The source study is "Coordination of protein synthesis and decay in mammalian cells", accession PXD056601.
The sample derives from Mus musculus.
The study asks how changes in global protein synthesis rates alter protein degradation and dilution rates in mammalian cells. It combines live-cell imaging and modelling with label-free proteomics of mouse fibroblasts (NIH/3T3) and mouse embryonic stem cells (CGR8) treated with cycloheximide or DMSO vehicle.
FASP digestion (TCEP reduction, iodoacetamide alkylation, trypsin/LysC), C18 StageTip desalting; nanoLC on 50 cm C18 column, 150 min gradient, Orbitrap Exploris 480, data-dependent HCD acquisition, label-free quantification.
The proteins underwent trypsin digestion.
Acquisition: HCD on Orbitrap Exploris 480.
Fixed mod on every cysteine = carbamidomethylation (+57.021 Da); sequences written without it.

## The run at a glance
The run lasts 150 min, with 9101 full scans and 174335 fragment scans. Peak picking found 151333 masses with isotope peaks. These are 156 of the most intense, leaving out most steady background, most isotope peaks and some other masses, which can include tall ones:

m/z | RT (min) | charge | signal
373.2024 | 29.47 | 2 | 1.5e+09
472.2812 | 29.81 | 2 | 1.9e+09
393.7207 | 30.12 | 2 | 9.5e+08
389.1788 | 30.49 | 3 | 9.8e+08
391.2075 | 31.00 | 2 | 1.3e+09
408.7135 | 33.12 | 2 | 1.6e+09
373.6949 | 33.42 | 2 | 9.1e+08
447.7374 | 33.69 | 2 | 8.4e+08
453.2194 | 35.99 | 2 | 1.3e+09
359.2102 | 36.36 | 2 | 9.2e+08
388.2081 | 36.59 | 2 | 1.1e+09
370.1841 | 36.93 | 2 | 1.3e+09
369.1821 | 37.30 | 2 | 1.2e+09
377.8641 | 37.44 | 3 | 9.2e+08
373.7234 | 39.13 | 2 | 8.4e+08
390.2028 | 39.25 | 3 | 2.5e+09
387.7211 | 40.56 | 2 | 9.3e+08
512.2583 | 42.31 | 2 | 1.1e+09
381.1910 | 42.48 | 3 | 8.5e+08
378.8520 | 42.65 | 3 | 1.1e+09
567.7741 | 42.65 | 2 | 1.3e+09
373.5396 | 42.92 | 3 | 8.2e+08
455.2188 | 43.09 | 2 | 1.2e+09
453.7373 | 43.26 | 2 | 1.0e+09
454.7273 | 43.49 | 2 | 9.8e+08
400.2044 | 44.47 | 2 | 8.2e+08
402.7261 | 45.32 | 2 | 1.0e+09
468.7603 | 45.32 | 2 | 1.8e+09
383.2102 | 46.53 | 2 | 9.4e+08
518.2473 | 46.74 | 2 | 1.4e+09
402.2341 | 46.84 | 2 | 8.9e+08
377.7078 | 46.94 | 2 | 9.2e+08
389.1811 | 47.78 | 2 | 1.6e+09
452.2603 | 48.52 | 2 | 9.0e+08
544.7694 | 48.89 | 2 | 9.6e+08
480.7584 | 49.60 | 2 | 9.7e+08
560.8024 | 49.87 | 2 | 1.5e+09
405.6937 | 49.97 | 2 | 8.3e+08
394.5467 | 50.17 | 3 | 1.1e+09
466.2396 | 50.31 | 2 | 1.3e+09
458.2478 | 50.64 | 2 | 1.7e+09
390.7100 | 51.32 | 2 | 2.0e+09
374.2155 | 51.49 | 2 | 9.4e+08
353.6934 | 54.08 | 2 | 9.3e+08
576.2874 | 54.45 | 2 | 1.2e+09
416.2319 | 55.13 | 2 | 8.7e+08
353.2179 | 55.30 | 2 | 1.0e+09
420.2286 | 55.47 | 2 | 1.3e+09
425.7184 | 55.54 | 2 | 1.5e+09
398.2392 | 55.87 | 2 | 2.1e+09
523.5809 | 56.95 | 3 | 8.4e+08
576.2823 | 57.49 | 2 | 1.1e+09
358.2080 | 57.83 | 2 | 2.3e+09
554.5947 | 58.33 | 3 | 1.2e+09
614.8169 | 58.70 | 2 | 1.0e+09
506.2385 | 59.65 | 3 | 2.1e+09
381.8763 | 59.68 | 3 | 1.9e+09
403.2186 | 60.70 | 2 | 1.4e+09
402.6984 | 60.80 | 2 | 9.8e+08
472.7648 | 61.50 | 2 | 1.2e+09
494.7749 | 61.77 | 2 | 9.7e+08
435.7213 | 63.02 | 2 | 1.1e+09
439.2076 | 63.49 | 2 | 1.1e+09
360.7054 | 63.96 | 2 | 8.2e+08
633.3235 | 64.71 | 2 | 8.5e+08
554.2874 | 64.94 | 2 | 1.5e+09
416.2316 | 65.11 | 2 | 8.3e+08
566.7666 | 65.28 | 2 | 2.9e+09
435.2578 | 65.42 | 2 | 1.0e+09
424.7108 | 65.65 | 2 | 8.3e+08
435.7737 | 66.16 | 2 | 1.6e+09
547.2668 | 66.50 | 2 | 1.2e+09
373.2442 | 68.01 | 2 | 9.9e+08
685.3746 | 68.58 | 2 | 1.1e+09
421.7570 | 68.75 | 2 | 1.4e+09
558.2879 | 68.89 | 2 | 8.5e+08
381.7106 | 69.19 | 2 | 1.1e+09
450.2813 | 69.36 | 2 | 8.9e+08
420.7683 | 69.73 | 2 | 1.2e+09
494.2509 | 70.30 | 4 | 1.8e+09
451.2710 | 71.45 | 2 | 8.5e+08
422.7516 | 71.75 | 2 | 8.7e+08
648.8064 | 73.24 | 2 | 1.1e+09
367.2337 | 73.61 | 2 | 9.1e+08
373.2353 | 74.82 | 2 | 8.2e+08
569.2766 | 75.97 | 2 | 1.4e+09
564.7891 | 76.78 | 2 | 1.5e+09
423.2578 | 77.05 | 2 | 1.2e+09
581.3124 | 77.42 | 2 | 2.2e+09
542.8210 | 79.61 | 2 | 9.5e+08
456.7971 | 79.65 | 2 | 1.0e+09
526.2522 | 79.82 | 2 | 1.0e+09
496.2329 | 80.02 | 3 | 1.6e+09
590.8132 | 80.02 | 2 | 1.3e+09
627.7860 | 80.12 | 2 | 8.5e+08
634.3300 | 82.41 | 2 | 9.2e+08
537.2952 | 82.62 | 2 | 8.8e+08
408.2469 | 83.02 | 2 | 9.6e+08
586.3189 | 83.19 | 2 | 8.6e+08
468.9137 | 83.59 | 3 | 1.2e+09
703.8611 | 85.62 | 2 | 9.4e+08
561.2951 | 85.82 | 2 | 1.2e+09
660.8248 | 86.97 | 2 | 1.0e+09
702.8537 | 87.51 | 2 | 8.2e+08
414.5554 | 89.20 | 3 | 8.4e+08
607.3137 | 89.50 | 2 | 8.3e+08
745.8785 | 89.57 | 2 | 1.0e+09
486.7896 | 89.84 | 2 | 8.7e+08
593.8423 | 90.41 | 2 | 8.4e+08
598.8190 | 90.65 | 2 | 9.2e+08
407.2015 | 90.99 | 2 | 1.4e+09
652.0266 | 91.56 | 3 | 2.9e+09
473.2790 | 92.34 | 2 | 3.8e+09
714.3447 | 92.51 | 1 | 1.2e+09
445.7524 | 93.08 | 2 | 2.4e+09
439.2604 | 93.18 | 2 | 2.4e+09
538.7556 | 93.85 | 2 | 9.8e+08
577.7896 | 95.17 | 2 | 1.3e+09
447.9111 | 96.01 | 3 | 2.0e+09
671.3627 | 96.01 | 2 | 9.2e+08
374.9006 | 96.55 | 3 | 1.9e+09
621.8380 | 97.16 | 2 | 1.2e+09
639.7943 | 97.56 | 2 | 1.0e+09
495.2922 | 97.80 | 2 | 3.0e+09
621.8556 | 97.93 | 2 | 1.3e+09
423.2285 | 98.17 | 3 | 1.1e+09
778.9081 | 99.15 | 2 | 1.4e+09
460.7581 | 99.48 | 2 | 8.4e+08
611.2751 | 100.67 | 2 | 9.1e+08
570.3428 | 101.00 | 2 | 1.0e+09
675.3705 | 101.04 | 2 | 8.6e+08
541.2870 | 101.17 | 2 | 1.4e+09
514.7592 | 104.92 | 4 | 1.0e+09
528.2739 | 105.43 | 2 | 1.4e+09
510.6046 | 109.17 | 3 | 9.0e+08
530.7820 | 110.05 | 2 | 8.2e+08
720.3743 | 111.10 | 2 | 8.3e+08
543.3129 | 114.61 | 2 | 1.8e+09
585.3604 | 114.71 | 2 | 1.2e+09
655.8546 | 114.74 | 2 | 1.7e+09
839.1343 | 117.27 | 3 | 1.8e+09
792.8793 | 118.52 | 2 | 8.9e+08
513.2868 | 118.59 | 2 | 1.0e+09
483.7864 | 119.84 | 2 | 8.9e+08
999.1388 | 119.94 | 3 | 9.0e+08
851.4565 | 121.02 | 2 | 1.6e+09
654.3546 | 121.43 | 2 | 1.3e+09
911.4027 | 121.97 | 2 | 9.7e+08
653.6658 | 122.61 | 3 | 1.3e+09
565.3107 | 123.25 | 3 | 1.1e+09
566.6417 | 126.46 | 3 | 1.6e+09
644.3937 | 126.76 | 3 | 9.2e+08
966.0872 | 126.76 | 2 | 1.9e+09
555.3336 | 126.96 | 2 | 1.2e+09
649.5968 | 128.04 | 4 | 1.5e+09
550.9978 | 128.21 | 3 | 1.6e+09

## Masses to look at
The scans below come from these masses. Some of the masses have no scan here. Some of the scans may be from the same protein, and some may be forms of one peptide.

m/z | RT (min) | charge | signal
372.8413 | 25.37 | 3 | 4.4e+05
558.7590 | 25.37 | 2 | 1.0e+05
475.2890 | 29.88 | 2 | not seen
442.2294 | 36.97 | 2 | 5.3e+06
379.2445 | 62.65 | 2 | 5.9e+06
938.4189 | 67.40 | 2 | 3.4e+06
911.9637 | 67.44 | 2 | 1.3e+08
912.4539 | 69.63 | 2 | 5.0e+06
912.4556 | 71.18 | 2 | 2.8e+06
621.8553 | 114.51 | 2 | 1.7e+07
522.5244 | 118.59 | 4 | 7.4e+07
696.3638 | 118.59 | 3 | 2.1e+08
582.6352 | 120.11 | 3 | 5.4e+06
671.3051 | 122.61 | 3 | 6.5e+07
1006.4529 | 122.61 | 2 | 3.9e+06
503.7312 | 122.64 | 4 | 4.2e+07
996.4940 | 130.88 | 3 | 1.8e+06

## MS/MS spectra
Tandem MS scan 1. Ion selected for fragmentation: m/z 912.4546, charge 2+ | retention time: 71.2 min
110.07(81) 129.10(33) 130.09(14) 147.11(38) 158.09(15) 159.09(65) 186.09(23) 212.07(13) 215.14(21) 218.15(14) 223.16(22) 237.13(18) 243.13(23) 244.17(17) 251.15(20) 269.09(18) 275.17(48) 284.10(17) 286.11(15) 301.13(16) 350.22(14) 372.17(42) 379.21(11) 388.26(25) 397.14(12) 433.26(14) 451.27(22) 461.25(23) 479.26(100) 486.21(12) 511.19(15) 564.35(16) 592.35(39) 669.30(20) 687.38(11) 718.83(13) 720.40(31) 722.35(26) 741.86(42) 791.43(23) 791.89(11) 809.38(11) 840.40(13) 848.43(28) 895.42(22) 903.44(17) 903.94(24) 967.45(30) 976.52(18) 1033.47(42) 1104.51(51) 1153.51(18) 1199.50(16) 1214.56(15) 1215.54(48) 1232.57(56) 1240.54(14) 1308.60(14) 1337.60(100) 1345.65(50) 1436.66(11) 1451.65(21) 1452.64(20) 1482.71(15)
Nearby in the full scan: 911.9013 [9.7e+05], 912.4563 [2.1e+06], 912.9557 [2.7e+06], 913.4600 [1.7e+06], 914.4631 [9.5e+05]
Peaks accounted for:
479.26	b4
110.07	immonium H
1232.57	y12
1104.51	y11
1345.65	y13
275.17	y3
1215.54	y12-NH3
1033.47	y10
741.86	y14^2
592.35	b5
147.11	y1
129.10	y1-H2O
720.40	b6
388.26	y4
903.94	p-NH3^2
461.25	b4-H2O
186.09	int. GQ
243.13	b2
223.16	int. HI-CO
451.27	a4
215.14	a2
251.15	int. HI
237.13	int. VH
976.52	b9
903.44	p-H2O^2
564.35	a5
158.09	int. GQ-CO
1482.71	y14
218.15	y2
130.09	y1-NH3
350.22	int. IVH
1308.60	b12
718.83	b13^2
379.21	int. HIQ
1436.66	b13
Matches:
  EIVHIQAGQCGN(+0.98)QIGAK, weak
  EIVHIQAGQ(+0.98)CGNQIGAK, very weak
  EIVHLQAGQ(+0.98)CGNQIGAK, very weak
  EIVHIQAGQCGNQ(+0.98)IGAK, very weak
Source protein: Tubulin beta-5 chain (Tubb5, P99024) (or a close relative)

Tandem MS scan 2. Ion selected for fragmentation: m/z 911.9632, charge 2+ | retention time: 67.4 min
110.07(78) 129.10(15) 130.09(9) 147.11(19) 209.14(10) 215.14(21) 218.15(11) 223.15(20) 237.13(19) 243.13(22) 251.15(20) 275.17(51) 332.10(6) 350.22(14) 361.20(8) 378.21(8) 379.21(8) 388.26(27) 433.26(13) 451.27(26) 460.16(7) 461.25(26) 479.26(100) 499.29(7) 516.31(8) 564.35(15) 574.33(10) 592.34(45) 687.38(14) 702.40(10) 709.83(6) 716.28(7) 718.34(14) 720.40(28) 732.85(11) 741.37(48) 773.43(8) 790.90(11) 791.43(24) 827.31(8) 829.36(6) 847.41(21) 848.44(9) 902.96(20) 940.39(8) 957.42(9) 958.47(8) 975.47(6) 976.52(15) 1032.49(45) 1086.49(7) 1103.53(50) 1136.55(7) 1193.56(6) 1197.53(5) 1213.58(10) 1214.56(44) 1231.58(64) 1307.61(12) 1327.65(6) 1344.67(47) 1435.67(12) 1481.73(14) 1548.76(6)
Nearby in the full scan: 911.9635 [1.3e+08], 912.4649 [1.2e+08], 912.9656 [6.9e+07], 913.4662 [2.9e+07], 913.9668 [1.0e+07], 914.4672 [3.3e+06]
Peaks accounted for:
479.26	b4
110.07	immonium H
1231.58	y12
275.17	y3
1103.53	y11
741.37	y14^2
1344.67	y13
1032.49	y10
592.34	b5
1214.56	y12-NH3
720.40	b6
388.26	y4
451.27	a4
461.25	b4-H2O
243.13	b2
847.41	y8
215.14	a2
251.15	int. HI
223.15	int. HI-CO
902.96	p-H2O^2
147.11	y1
237.13	int. VH
976.52	b9
129.10	y1-H2O
564.35	a5
718.34	b13^2
687.38	y7
1481.73	y14
350.22	int. IVH
1435.67	b13
1307.61	b12
218.15	y2
790.90	y15^2
732.85	y14-NH3^2
574.33	b5-H2O
702.40	b6-H2O
209.14	int. VH-CO
130.09	y1-NH3
516.31	y5
379.21	int. HIQ
773.43	b7-H2O
499.29	y5-NH3
1086.49	y11-NH3
1136.55	b10
460.16	int. QCGN
709.83	b13-NH3^2
332.10	int. CGN
975.47	y9
1548.76	b14
1193.56	b11
Matches:
  EIVHIQAGQCGNQIGAK, weak
  EIVHLQAGQCGNQIGAK, weak
Source protein: Tubulin beta-5 chain (Tubb5, P99024) (or a close relative)

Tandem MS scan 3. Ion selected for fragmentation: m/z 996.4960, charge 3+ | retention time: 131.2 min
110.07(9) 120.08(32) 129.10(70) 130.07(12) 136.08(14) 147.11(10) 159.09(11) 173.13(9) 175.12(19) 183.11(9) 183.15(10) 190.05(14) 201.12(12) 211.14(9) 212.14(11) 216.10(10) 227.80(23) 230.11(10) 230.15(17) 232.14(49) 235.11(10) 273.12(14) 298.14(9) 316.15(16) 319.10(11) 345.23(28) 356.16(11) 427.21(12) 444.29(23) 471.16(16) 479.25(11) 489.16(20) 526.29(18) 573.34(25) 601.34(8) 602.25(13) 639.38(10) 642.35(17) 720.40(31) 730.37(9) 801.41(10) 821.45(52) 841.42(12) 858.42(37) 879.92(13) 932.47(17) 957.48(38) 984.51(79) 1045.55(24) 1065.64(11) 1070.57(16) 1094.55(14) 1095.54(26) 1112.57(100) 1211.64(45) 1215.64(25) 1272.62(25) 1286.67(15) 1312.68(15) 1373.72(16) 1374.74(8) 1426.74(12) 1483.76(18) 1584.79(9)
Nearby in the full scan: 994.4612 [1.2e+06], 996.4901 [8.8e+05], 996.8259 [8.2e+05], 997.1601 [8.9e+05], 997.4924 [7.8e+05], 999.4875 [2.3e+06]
Peaks accounted for:
1112.57	y9
984.51	y8
821.45	y7
232.14	y2
1211.64	y10
957.48	b9
858.42	b8
120.08	immonium F
720.40	y6
345.23	y3
1095.54	y9-NH3
1272.62	b12
573.34	y5
444.29	y4
175.12	y1
1483.76	y13
526.29	int. PISEV
642.35	b6
230.15	int. TK
316.15	int. SEV
1070.57	b10
1312.68	y11
273.12	int. TGN
136.08	immonium Y
1094.55	y9-H2O
879.92	b17-H2O^2
427.21	int. PISE
201.12	int. IS
1426.74	y12
479.25	b9^2
212.14	int. TK-H2O
216.10	int. NT
183.15	int. PI-CO
211.14	int. PI
173.13	int. IS-CO
183.11	int. IS-H2O
298.14	int. SEV-H2O
1584.79	y14
Matches:
  DSTKPISEVLSDMTGNTVQYTFEVIGR, very strong
Source protein: a variant or close relative of All-trans-retinol dehydrogenase [NAD(+)] ADH7 (Adh7, Q64437)

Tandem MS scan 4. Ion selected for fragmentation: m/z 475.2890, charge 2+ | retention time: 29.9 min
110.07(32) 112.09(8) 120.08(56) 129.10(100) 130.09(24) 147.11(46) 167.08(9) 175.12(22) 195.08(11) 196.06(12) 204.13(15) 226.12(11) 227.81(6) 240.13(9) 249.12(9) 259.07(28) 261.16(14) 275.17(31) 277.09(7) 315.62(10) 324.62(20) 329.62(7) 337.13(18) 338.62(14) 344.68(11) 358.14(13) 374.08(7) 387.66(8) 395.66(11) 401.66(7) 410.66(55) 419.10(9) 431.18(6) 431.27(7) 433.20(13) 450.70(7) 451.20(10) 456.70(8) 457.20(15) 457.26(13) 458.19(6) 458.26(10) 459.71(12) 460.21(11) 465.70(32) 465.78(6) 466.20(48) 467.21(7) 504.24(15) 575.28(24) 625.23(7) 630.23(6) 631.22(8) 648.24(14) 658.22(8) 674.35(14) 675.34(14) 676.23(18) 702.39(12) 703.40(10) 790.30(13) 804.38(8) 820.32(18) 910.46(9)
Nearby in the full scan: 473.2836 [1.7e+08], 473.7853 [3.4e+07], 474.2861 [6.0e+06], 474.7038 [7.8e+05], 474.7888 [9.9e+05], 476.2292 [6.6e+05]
Peaks accounted for: none made
Matches: no confident match

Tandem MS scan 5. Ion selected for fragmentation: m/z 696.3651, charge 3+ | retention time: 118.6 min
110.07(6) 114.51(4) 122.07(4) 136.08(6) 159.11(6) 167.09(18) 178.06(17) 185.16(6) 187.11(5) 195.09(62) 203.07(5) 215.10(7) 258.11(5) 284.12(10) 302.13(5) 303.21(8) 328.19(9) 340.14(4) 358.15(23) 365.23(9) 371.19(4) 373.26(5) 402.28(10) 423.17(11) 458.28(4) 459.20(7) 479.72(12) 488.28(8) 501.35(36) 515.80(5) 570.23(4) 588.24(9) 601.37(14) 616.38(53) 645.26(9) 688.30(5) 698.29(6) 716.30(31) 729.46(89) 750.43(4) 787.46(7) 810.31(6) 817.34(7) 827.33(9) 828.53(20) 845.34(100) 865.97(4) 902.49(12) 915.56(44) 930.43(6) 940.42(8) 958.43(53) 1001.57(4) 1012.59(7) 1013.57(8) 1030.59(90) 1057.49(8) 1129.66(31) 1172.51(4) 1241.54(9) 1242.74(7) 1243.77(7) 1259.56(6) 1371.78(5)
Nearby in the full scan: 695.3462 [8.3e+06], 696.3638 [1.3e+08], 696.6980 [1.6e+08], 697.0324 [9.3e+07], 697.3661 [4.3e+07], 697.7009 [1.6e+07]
Peaks accounted for:
845.34	b8
1030.59	y9
729.46	y6
195.09	b2
958.43	b9
616.38	y5
915.56	y8
501.35	y4
1129.66	y10
716.30	b7
358.15	b3
828.53	y7
167.09	a2
479.72	b9^2
423.17	b8^2
284.12	int. VDS-H2O
402.28	y3
645.26	b6
365.23	y6^2
1241.54	b12-H2O
588.24	b5
328.19	int. LVD
827.33	b8-H2O
1057.49	b10
303.21	y2
940.42	b9-H2O
1012.59	y9-H2O
215.10	int. VD
1242.74	y11
459.20	b4
930.43	a9
136.08	immonium Y
110.07	immonium H
1259.56	b12
698.29	b7-H2O
159.11	int. SV-CO
187.11	int. SV
302.13	int. VDS
688.30	a7
1371.78	y12
258.11	int. EGA
203.07	int. DS
515.80	y9^2
570.23	b5-H2O
458.28	y8^2
340.14	b3-H2O
371.19	int. GAEL
750.43	y14^2
Matches:
  GHYTEGAELVDSVLDVVRK, very strong
Source protein: Tubulin beta-5 chain (Tubb5, P99024) (or a close relative)

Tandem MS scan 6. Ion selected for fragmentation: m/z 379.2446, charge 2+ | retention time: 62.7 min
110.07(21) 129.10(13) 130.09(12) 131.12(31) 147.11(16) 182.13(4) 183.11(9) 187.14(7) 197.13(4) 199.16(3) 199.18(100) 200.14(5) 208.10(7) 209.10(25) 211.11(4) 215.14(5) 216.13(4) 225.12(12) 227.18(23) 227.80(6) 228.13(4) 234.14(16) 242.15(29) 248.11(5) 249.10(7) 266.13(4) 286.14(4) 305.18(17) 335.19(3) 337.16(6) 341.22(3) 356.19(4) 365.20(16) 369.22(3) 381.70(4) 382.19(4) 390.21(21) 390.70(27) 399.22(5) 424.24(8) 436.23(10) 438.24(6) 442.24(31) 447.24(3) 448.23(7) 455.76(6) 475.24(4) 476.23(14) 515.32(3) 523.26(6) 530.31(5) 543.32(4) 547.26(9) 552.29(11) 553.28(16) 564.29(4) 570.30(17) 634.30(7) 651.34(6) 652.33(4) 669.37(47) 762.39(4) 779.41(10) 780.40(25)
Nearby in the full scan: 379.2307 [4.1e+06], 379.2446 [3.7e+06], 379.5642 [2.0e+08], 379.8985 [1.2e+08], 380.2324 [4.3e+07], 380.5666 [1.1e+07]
Peaks accounted for: none made
Matches: none found

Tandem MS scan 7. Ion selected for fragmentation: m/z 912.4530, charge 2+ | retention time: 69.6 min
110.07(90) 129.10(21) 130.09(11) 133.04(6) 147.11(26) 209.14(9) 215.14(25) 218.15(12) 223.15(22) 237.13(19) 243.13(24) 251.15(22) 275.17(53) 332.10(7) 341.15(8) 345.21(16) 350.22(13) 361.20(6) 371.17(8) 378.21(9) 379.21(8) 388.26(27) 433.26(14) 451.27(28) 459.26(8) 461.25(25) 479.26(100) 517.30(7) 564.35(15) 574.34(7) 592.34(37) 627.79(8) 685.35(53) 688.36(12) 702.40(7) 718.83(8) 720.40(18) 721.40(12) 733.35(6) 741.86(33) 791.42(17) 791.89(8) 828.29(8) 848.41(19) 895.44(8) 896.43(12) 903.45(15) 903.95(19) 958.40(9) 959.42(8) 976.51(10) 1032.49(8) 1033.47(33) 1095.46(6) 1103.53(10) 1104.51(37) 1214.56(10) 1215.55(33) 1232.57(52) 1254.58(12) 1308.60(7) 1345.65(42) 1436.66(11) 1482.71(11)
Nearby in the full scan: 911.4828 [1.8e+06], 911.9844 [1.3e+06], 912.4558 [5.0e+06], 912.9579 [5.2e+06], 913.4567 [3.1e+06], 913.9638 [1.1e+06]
Peaks accounted for:
479.26	b4
110.07	immonium H
275.17	y3
1232.57	y12
1345.65	y13
592.34	b5
1104.51	y11
741.86	y14^2
1215.55	y12-NH3
1033.47	y10
451.27	a4
388.26	y4
147.11	y1
461.25	b4-H2O
215.14	a2
243.13	b2
223.15	int. HI-CO
251.15	int. HI
129.10	y1-H2O
237.13	int. VH
903.95	p-NH3^2
720.40	b6
564.35	a5
903.45	p-H2O^2
350.22	int. IVH
218.15	y2
688.36	y7
1436.66	b13
1482.71	y14
130.09	y1-NH3
209.14	int. VH-CO
959.42	y9-NH3
718.83	b13^2
379.21	int. HIQ
574.34	b5-H2O
332.10	int. CGN
517.30	y5
133.04	immonium C(cam)
733.35	y14-NH3^2
Matches:
  EIVHIQAGQCGNQ(+0.98)IGAK, weak
  EIVHLQAGQCGNQ(+0.98)IGAK, weak
  EIVHIQAGQCGN(+0.98)QIGAK, very weak
Source protein: Tubulin beta-5 chain (Tubb5, P99024) (or a close relative)

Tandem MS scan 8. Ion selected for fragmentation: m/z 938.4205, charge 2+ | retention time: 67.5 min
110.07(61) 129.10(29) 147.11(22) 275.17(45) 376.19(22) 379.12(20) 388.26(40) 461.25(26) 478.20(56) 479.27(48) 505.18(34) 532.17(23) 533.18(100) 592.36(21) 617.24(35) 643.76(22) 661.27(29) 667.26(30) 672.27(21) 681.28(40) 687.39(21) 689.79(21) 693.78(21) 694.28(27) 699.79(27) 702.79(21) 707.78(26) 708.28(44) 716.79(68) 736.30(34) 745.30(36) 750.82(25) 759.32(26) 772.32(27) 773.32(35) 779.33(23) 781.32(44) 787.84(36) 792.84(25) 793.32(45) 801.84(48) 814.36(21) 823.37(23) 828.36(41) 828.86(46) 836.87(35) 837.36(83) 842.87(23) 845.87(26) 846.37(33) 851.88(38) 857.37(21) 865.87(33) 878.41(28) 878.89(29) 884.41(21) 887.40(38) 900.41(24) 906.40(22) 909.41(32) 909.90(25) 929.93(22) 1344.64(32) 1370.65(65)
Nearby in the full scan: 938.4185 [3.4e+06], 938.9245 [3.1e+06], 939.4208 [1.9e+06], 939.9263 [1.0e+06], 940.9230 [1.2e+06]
Peaks accounted for:
110.07	immonium H
275.17	y3
388.26	y4
773.32	b6
129.10	y1-H2O
792.84	b14-NH3^2
532.17	b4
147.11	y1
687.39	y7
Matches:
  EIVHIQAGQCGNQIGAK, carrying an iron(III) ion in place of three protons (+52.911 Da) at an undetermined site, very weak
  EIVHLQAGQCGNQIGAK and an iron(III) ion in place of three protons (+52.911 Da), position not fixed by the fragments, very weak
Source protein: Tubulin beta-5 chain (Tubb5, P99024) (or a close relative), if the peptide is right

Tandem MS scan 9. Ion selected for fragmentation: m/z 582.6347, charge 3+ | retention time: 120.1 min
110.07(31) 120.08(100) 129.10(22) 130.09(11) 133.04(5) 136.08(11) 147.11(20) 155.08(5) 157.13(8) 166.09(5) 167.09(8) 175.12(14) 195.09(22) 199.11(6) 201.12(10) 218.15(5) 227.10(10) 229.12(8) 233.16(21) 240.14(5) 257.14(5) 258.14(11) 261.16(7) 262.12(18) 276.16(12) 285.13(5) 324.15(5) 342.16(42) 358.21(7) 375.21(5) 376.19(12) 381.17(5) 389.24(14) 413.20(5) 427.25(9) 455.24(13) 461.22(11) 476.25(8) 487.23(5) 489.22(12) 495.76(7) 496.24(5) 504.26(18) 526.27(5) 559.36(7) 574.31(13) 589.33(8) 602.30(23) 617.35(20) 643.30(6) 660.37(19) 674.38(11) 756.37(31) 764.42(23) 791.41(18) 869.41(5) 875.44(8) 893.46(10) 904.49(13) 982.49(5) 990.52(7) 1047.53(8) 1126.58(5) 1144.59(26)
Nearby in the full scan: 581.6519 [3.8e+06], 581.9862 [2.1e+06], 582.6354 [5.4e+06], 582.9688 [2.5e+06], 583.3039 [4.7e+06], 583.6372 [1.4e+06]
Peaks accounted for:
120.08	immonium F
342.16	int. FGH
110.07	immonium H
756.37	b7
1144.59	y10
602.30	b5
764.42	y6
129.10	y1-H2O
195.09	int. GH
233.16	a2
147.11	y1
617.35	y5
504.26	y4
389.24	y3
574.31	a5
455.24	b4
376.19	int. FLD
276.16	y2
130.09	y1-NH3
258.14	y2-H2O
893.46	y7
227.10	int. PE
201.12	int. LD-CO
427.25	a4
167.09	int. GH-CO
875.44	y7-H2O
1047.53	y9
229.12	int. LD
261.16	b2
990.52	y8
495.76	y8^2
199.11	int. PE-CO
982.49	b9
1126.58	y10-H2O
285.13	int. HF
155.08	int. PG
487.23	y4-NH3
257.14	int. HF-CO
Matches:
  LFGHFPGPEFLDIEK, very strong
Source protein: Rho GTPase-activating protein 12 (Arhgap12, Q8C0D4)

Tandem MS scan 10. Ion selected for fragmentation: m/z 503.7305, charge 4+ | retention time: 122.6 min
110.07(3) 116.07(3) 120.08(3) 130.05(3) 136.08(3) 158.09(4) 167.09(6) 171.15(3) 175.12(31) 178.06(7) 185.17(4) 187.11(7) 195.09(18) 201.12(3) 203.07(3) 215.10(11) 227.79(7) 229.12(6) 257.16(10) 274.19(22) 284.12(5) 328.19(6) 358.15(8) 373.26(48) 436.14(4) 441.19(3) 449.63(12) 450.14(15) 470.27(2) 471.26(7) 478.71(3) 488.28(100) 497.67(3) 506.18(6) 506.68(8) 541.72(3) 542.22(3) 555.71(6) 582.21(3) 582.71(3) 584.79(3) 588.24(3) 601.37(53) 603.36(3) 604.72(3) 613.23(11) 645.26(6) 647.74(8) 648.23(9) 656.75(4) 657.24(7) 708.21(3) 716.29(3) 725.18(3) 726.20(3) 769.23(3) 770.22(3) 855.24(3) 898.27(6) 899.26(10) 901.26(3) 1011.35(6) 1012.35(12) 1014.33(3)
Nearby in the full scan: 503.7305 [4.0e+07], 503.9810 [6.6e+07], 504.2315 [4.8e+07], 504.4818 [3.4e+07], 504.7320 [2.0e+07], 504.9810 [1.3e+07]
Against scan 5, the neutral mass is about 75.18 Da lighter. The peaks in common include that scan's b2, b3, b5, b6 and b7.
Peaks accounted for:
488.28	y4
601.37	y5
373.26	y3
175.12	y1
274.19	y2
195.09	b2
449.63	b8^2
613.23	b11^2
215.10	int. VD
257.16	y2-NH3
648.23	b12-H2O^2 isotope
358.15	b3
647.74	b12-H2O^2
187.11	int. SV
471.26	y4-NH3
898.27	b8
506.18	b9^2
555.71	b10^2
1011.35	b9
328.19	int. LVD
167.09	a2
645.26	b6
229.12	int. LD
158.09	y1-NH3
656.75	b12^2
203.07	int. DS
441.19	b4-H2O
136.08	immonium Y
716.29	b7
588.24	b5
110.07	immonium H
201.12	int. LD-CO
470.27	y4-H2O
Matches:
  GHYTEGAELVDSVLDVVR, carrying an iron(III) ion in place of three protons (+52.911 Da) at an undetermined site, strong
Source protein: Tubulin beta-5 chain (Tubb5, P99024) (or a close relative)

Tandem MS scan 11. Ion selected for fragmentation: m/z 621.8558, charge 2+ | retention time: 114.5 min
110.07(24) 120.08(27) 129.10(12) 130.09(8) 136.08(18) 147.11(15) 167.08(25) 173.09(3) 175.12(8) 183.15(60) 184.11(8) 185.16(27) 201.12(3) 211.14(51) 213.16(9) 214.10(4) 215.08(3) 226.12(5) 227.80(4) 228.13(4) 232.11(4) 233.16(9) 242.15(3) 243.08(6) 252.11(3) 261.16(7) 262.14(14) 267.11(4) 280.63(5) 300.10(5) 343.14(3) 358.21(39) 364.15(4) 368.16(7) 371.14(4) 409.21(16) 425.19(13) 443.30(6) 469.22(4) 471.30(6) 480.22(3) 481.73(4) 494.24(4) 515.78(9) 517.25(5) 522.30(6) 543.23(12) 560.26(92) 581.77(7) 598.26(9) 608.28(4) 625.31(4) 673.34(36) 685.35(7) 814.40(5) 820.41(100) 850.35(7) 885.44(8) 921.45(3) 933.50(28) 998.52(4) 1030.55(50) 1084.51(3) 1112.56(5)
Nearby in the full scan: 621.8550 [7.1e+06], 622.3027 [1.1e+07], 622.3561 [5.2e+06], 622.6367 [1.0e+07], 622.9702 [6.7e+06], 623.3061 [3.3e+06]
Peaks accounted for:
820.41	y6
560.26	y4
183.15	int. IP-CO
211.14	int. IP
1030.55	y8
358.21	int. PLF
673.34	y5
933.50	y7
185.16	a2
120.08	immonium F
543.23	y4-NH3
233.16	int. LF-CO
515.78	y8^2
213.16	b2
175.12	y1
261.16	int. LF
471.30	int. IPLF
226.12	int. PQ
Matches:
  VIPLFLPQCR, very strong
Source protein: All-trans-retinol dehydrogenase [NAD(+)] ADH7 (Adh7, Q64437)
Likely also present: QMGAVEHNLAEYLFDK [z=3] - y1 147.11, y2 262.14, y3 409.21, y5 685.35, y6 814.40, y7 885.44, y8 998.52, y9 1112.56

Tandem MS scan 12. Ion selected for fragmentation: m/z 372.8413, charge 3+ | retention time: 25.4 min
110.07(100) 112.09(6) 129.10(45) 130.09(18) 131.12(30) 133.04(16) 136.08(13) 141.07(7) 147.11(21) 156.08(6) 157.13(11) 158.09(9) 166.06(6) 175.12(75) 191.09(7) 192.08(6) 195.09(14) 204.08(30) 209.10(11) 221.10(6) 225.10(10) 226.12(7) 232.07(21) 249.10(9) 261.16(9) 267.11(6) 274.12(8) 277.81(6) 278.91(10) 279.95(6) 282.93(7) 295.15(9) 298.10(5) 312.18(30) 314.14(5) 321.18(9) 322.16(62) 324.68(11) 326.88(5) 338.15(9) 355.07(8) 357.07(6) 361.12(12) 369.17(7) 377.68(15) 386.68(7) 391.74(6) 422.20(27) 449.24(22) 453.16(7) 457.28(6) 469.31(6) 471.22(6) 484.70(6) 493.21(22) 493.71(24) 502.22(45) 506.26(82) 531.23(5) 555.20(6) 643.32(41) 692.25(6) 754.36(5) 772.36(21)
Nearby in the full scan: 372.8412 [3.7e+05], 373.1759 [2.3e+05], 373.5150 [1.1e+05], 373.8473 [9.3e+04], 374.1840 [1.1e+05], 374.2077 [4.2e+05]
Peaks accounted for:
110.07	immonium H
506.26	y4
175.12	y1
322.16	y5^2
502.22	y8^2
643.32	y5
204.08	int. CA-CO
312.18	y2
422.20	y7^2
493.71	y8-NH3^2
449.24	y3
493.21	y8-H2O^2
772.36	y6
232.07	int. CA
133.04	immonium C(cam)
377.68	y6-H2O^2
195.09	int. HG
361.12	int. CAE
295.15	y2-NH3
158.09	y1-NH3
338.15	int. AEH
249.10	int. EH-H2O
274.12	b2
386.68	y6^2
267.11	int. EH
112.09	immonium R-NH3
Matches:
  LCAEHGHHR, very strong
Source protein: Vacuolar protein sorting-associated protein 18 homolog (Vps18, Q8R307)

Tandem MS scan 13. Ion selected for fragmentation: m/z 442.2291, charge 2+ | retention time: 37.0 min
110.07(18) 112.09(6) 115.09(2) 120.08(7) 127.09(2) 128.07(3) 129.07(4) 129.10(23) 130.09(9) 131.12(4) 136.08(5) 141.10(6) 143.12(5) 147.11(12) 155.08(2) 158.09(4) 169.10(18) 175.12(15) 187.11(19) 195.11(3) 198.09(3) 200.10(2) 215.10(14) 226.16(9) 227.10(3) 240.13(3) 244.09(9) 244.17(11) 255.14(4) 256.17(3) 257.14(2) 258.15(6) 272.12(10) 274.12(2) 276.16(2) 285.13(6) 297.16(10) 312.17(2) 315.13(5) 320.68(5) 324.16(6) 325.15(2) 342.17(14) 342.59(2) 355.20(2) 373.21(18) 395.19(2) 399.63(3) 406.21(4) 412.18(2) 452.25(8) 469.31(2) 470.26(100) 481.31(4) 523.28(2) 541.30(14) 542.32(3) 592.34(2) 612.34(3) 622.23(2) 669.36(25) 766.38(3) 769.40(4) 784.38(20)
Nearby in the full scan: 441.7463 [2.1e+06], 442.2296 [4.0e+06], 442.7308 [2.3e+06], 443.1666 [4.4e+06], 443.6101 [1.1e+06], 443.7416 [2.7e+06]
Peaks accounted for:
470.26	y4
669.36	y7
129.10	y1-H2O
784.38	y8
187.11	a2
373.21	y3
169.10	int. AP
215.10	b2
541.30	y5
147.11	y1
272.12	b3
297.16	int. GAAP
130.09	y1-NH3
244.09	int. DGA
452.25	y4-H2O
141.10	int. AP-CO
324.16	int. PPE
258.15	y2-H2O
315.13	int. DGAA
129.07	int. GA
766.38	y8-H2O
195.11	int. PP
240.13	int. AAP
227.10	int. PE
612.34	y6
276.16	y2
200.10	int. GAA
523.28	y5-H2O
355.20	y3-H2O
325.15	b4-H2O
395.19	int. APPE
Matches:
  VDGAAPPEK, very strong
Source protein: All-trans-retinol dehydrogenase [NAD(+)] ADH7 (Adh7, Q64437)

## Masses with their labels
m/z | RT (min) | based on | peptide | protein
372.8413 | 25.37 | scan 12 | LCAEHGHHR | Vps18
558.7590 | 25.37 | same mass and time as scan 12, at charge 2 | LCAEHGHHR | Vps18
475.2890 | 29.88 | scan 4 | no label | -
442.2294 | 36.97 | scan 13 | VDGAAPPEK | Adh7
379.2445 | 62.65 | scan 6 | no label | -
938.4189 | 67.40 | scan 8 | EIVHIQAGQCGNQIGAK with an iron(III) ion in place of three protons (+52.911 Da); the site is not settled (only a guess) | Tubb5 (or a close relative), if the peptide is right
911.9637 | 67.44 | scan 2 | EIVHIQAGQCGNQIGAK (I or L uncertain) | Tubb5 (or a close relative)
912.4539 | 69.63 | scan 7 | EIVHIQAGQCGNQ(+0.98)IGAK (site uncertain) | Tubb5 (or a close relative)
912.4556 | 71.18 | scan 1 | EIVHIQAGQCGN(+0.98)QIGAK (site uncertain) | Tubb5 (or a close relative)
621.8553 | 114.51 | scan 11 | VIPLFLPQCR | Adh7
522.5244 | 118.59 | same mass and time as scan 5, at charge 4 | GHYTEGAELVDSVLDVVRK | Tubb5 (or a close relative)
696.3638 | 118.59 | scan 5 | GHYTEGAELVDSVLDVVRK | Tubb5 (or a close relative)
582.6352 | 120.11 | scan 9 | LFGHFPGPEFLDIEK | Arhgap12
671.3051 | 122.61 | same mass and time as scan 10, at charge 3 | GHYTEGAELVDSVLDVVR, carrying an iron(III) ion in place of three protons (+52.911 Da) at an undetermined site | Tubb5 (or a close relative)
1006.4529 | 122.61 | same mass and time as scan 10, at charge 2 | GHYTEGAELVDSVLDVVR with an iron(III) ion in place of three protons (+52.911 Da); the site is not settled | Tubb5 (or a close relative)
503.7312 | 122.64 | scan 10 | GHYTEGAELVDSVLDVVR and an iron(III) ion in place of three protons (+52.911 Da), position not fixed by the fragments | Tubb5 (or a close relative)
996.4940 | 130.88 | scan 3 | DSTKPISEVLSDMTGNTVQYTFEVIGR | a variant or close relative of Adh7

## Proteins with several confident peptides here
- Scans 1, 2, 5, 7 and 10: 3 peptides of Tubulin beta-5 chain (Tubb5, P99024). These scans cover residues 3-19 and 104-122 of its 444 residues. Each could also come from a close relative. Scan 8 may belong here too.
- Scans 3, 11 and 13: 3 peptides of All-trans-retinol dehydrogenase [NAD(+)] ADH7 (Adh7, Q64437) or of its close relatives.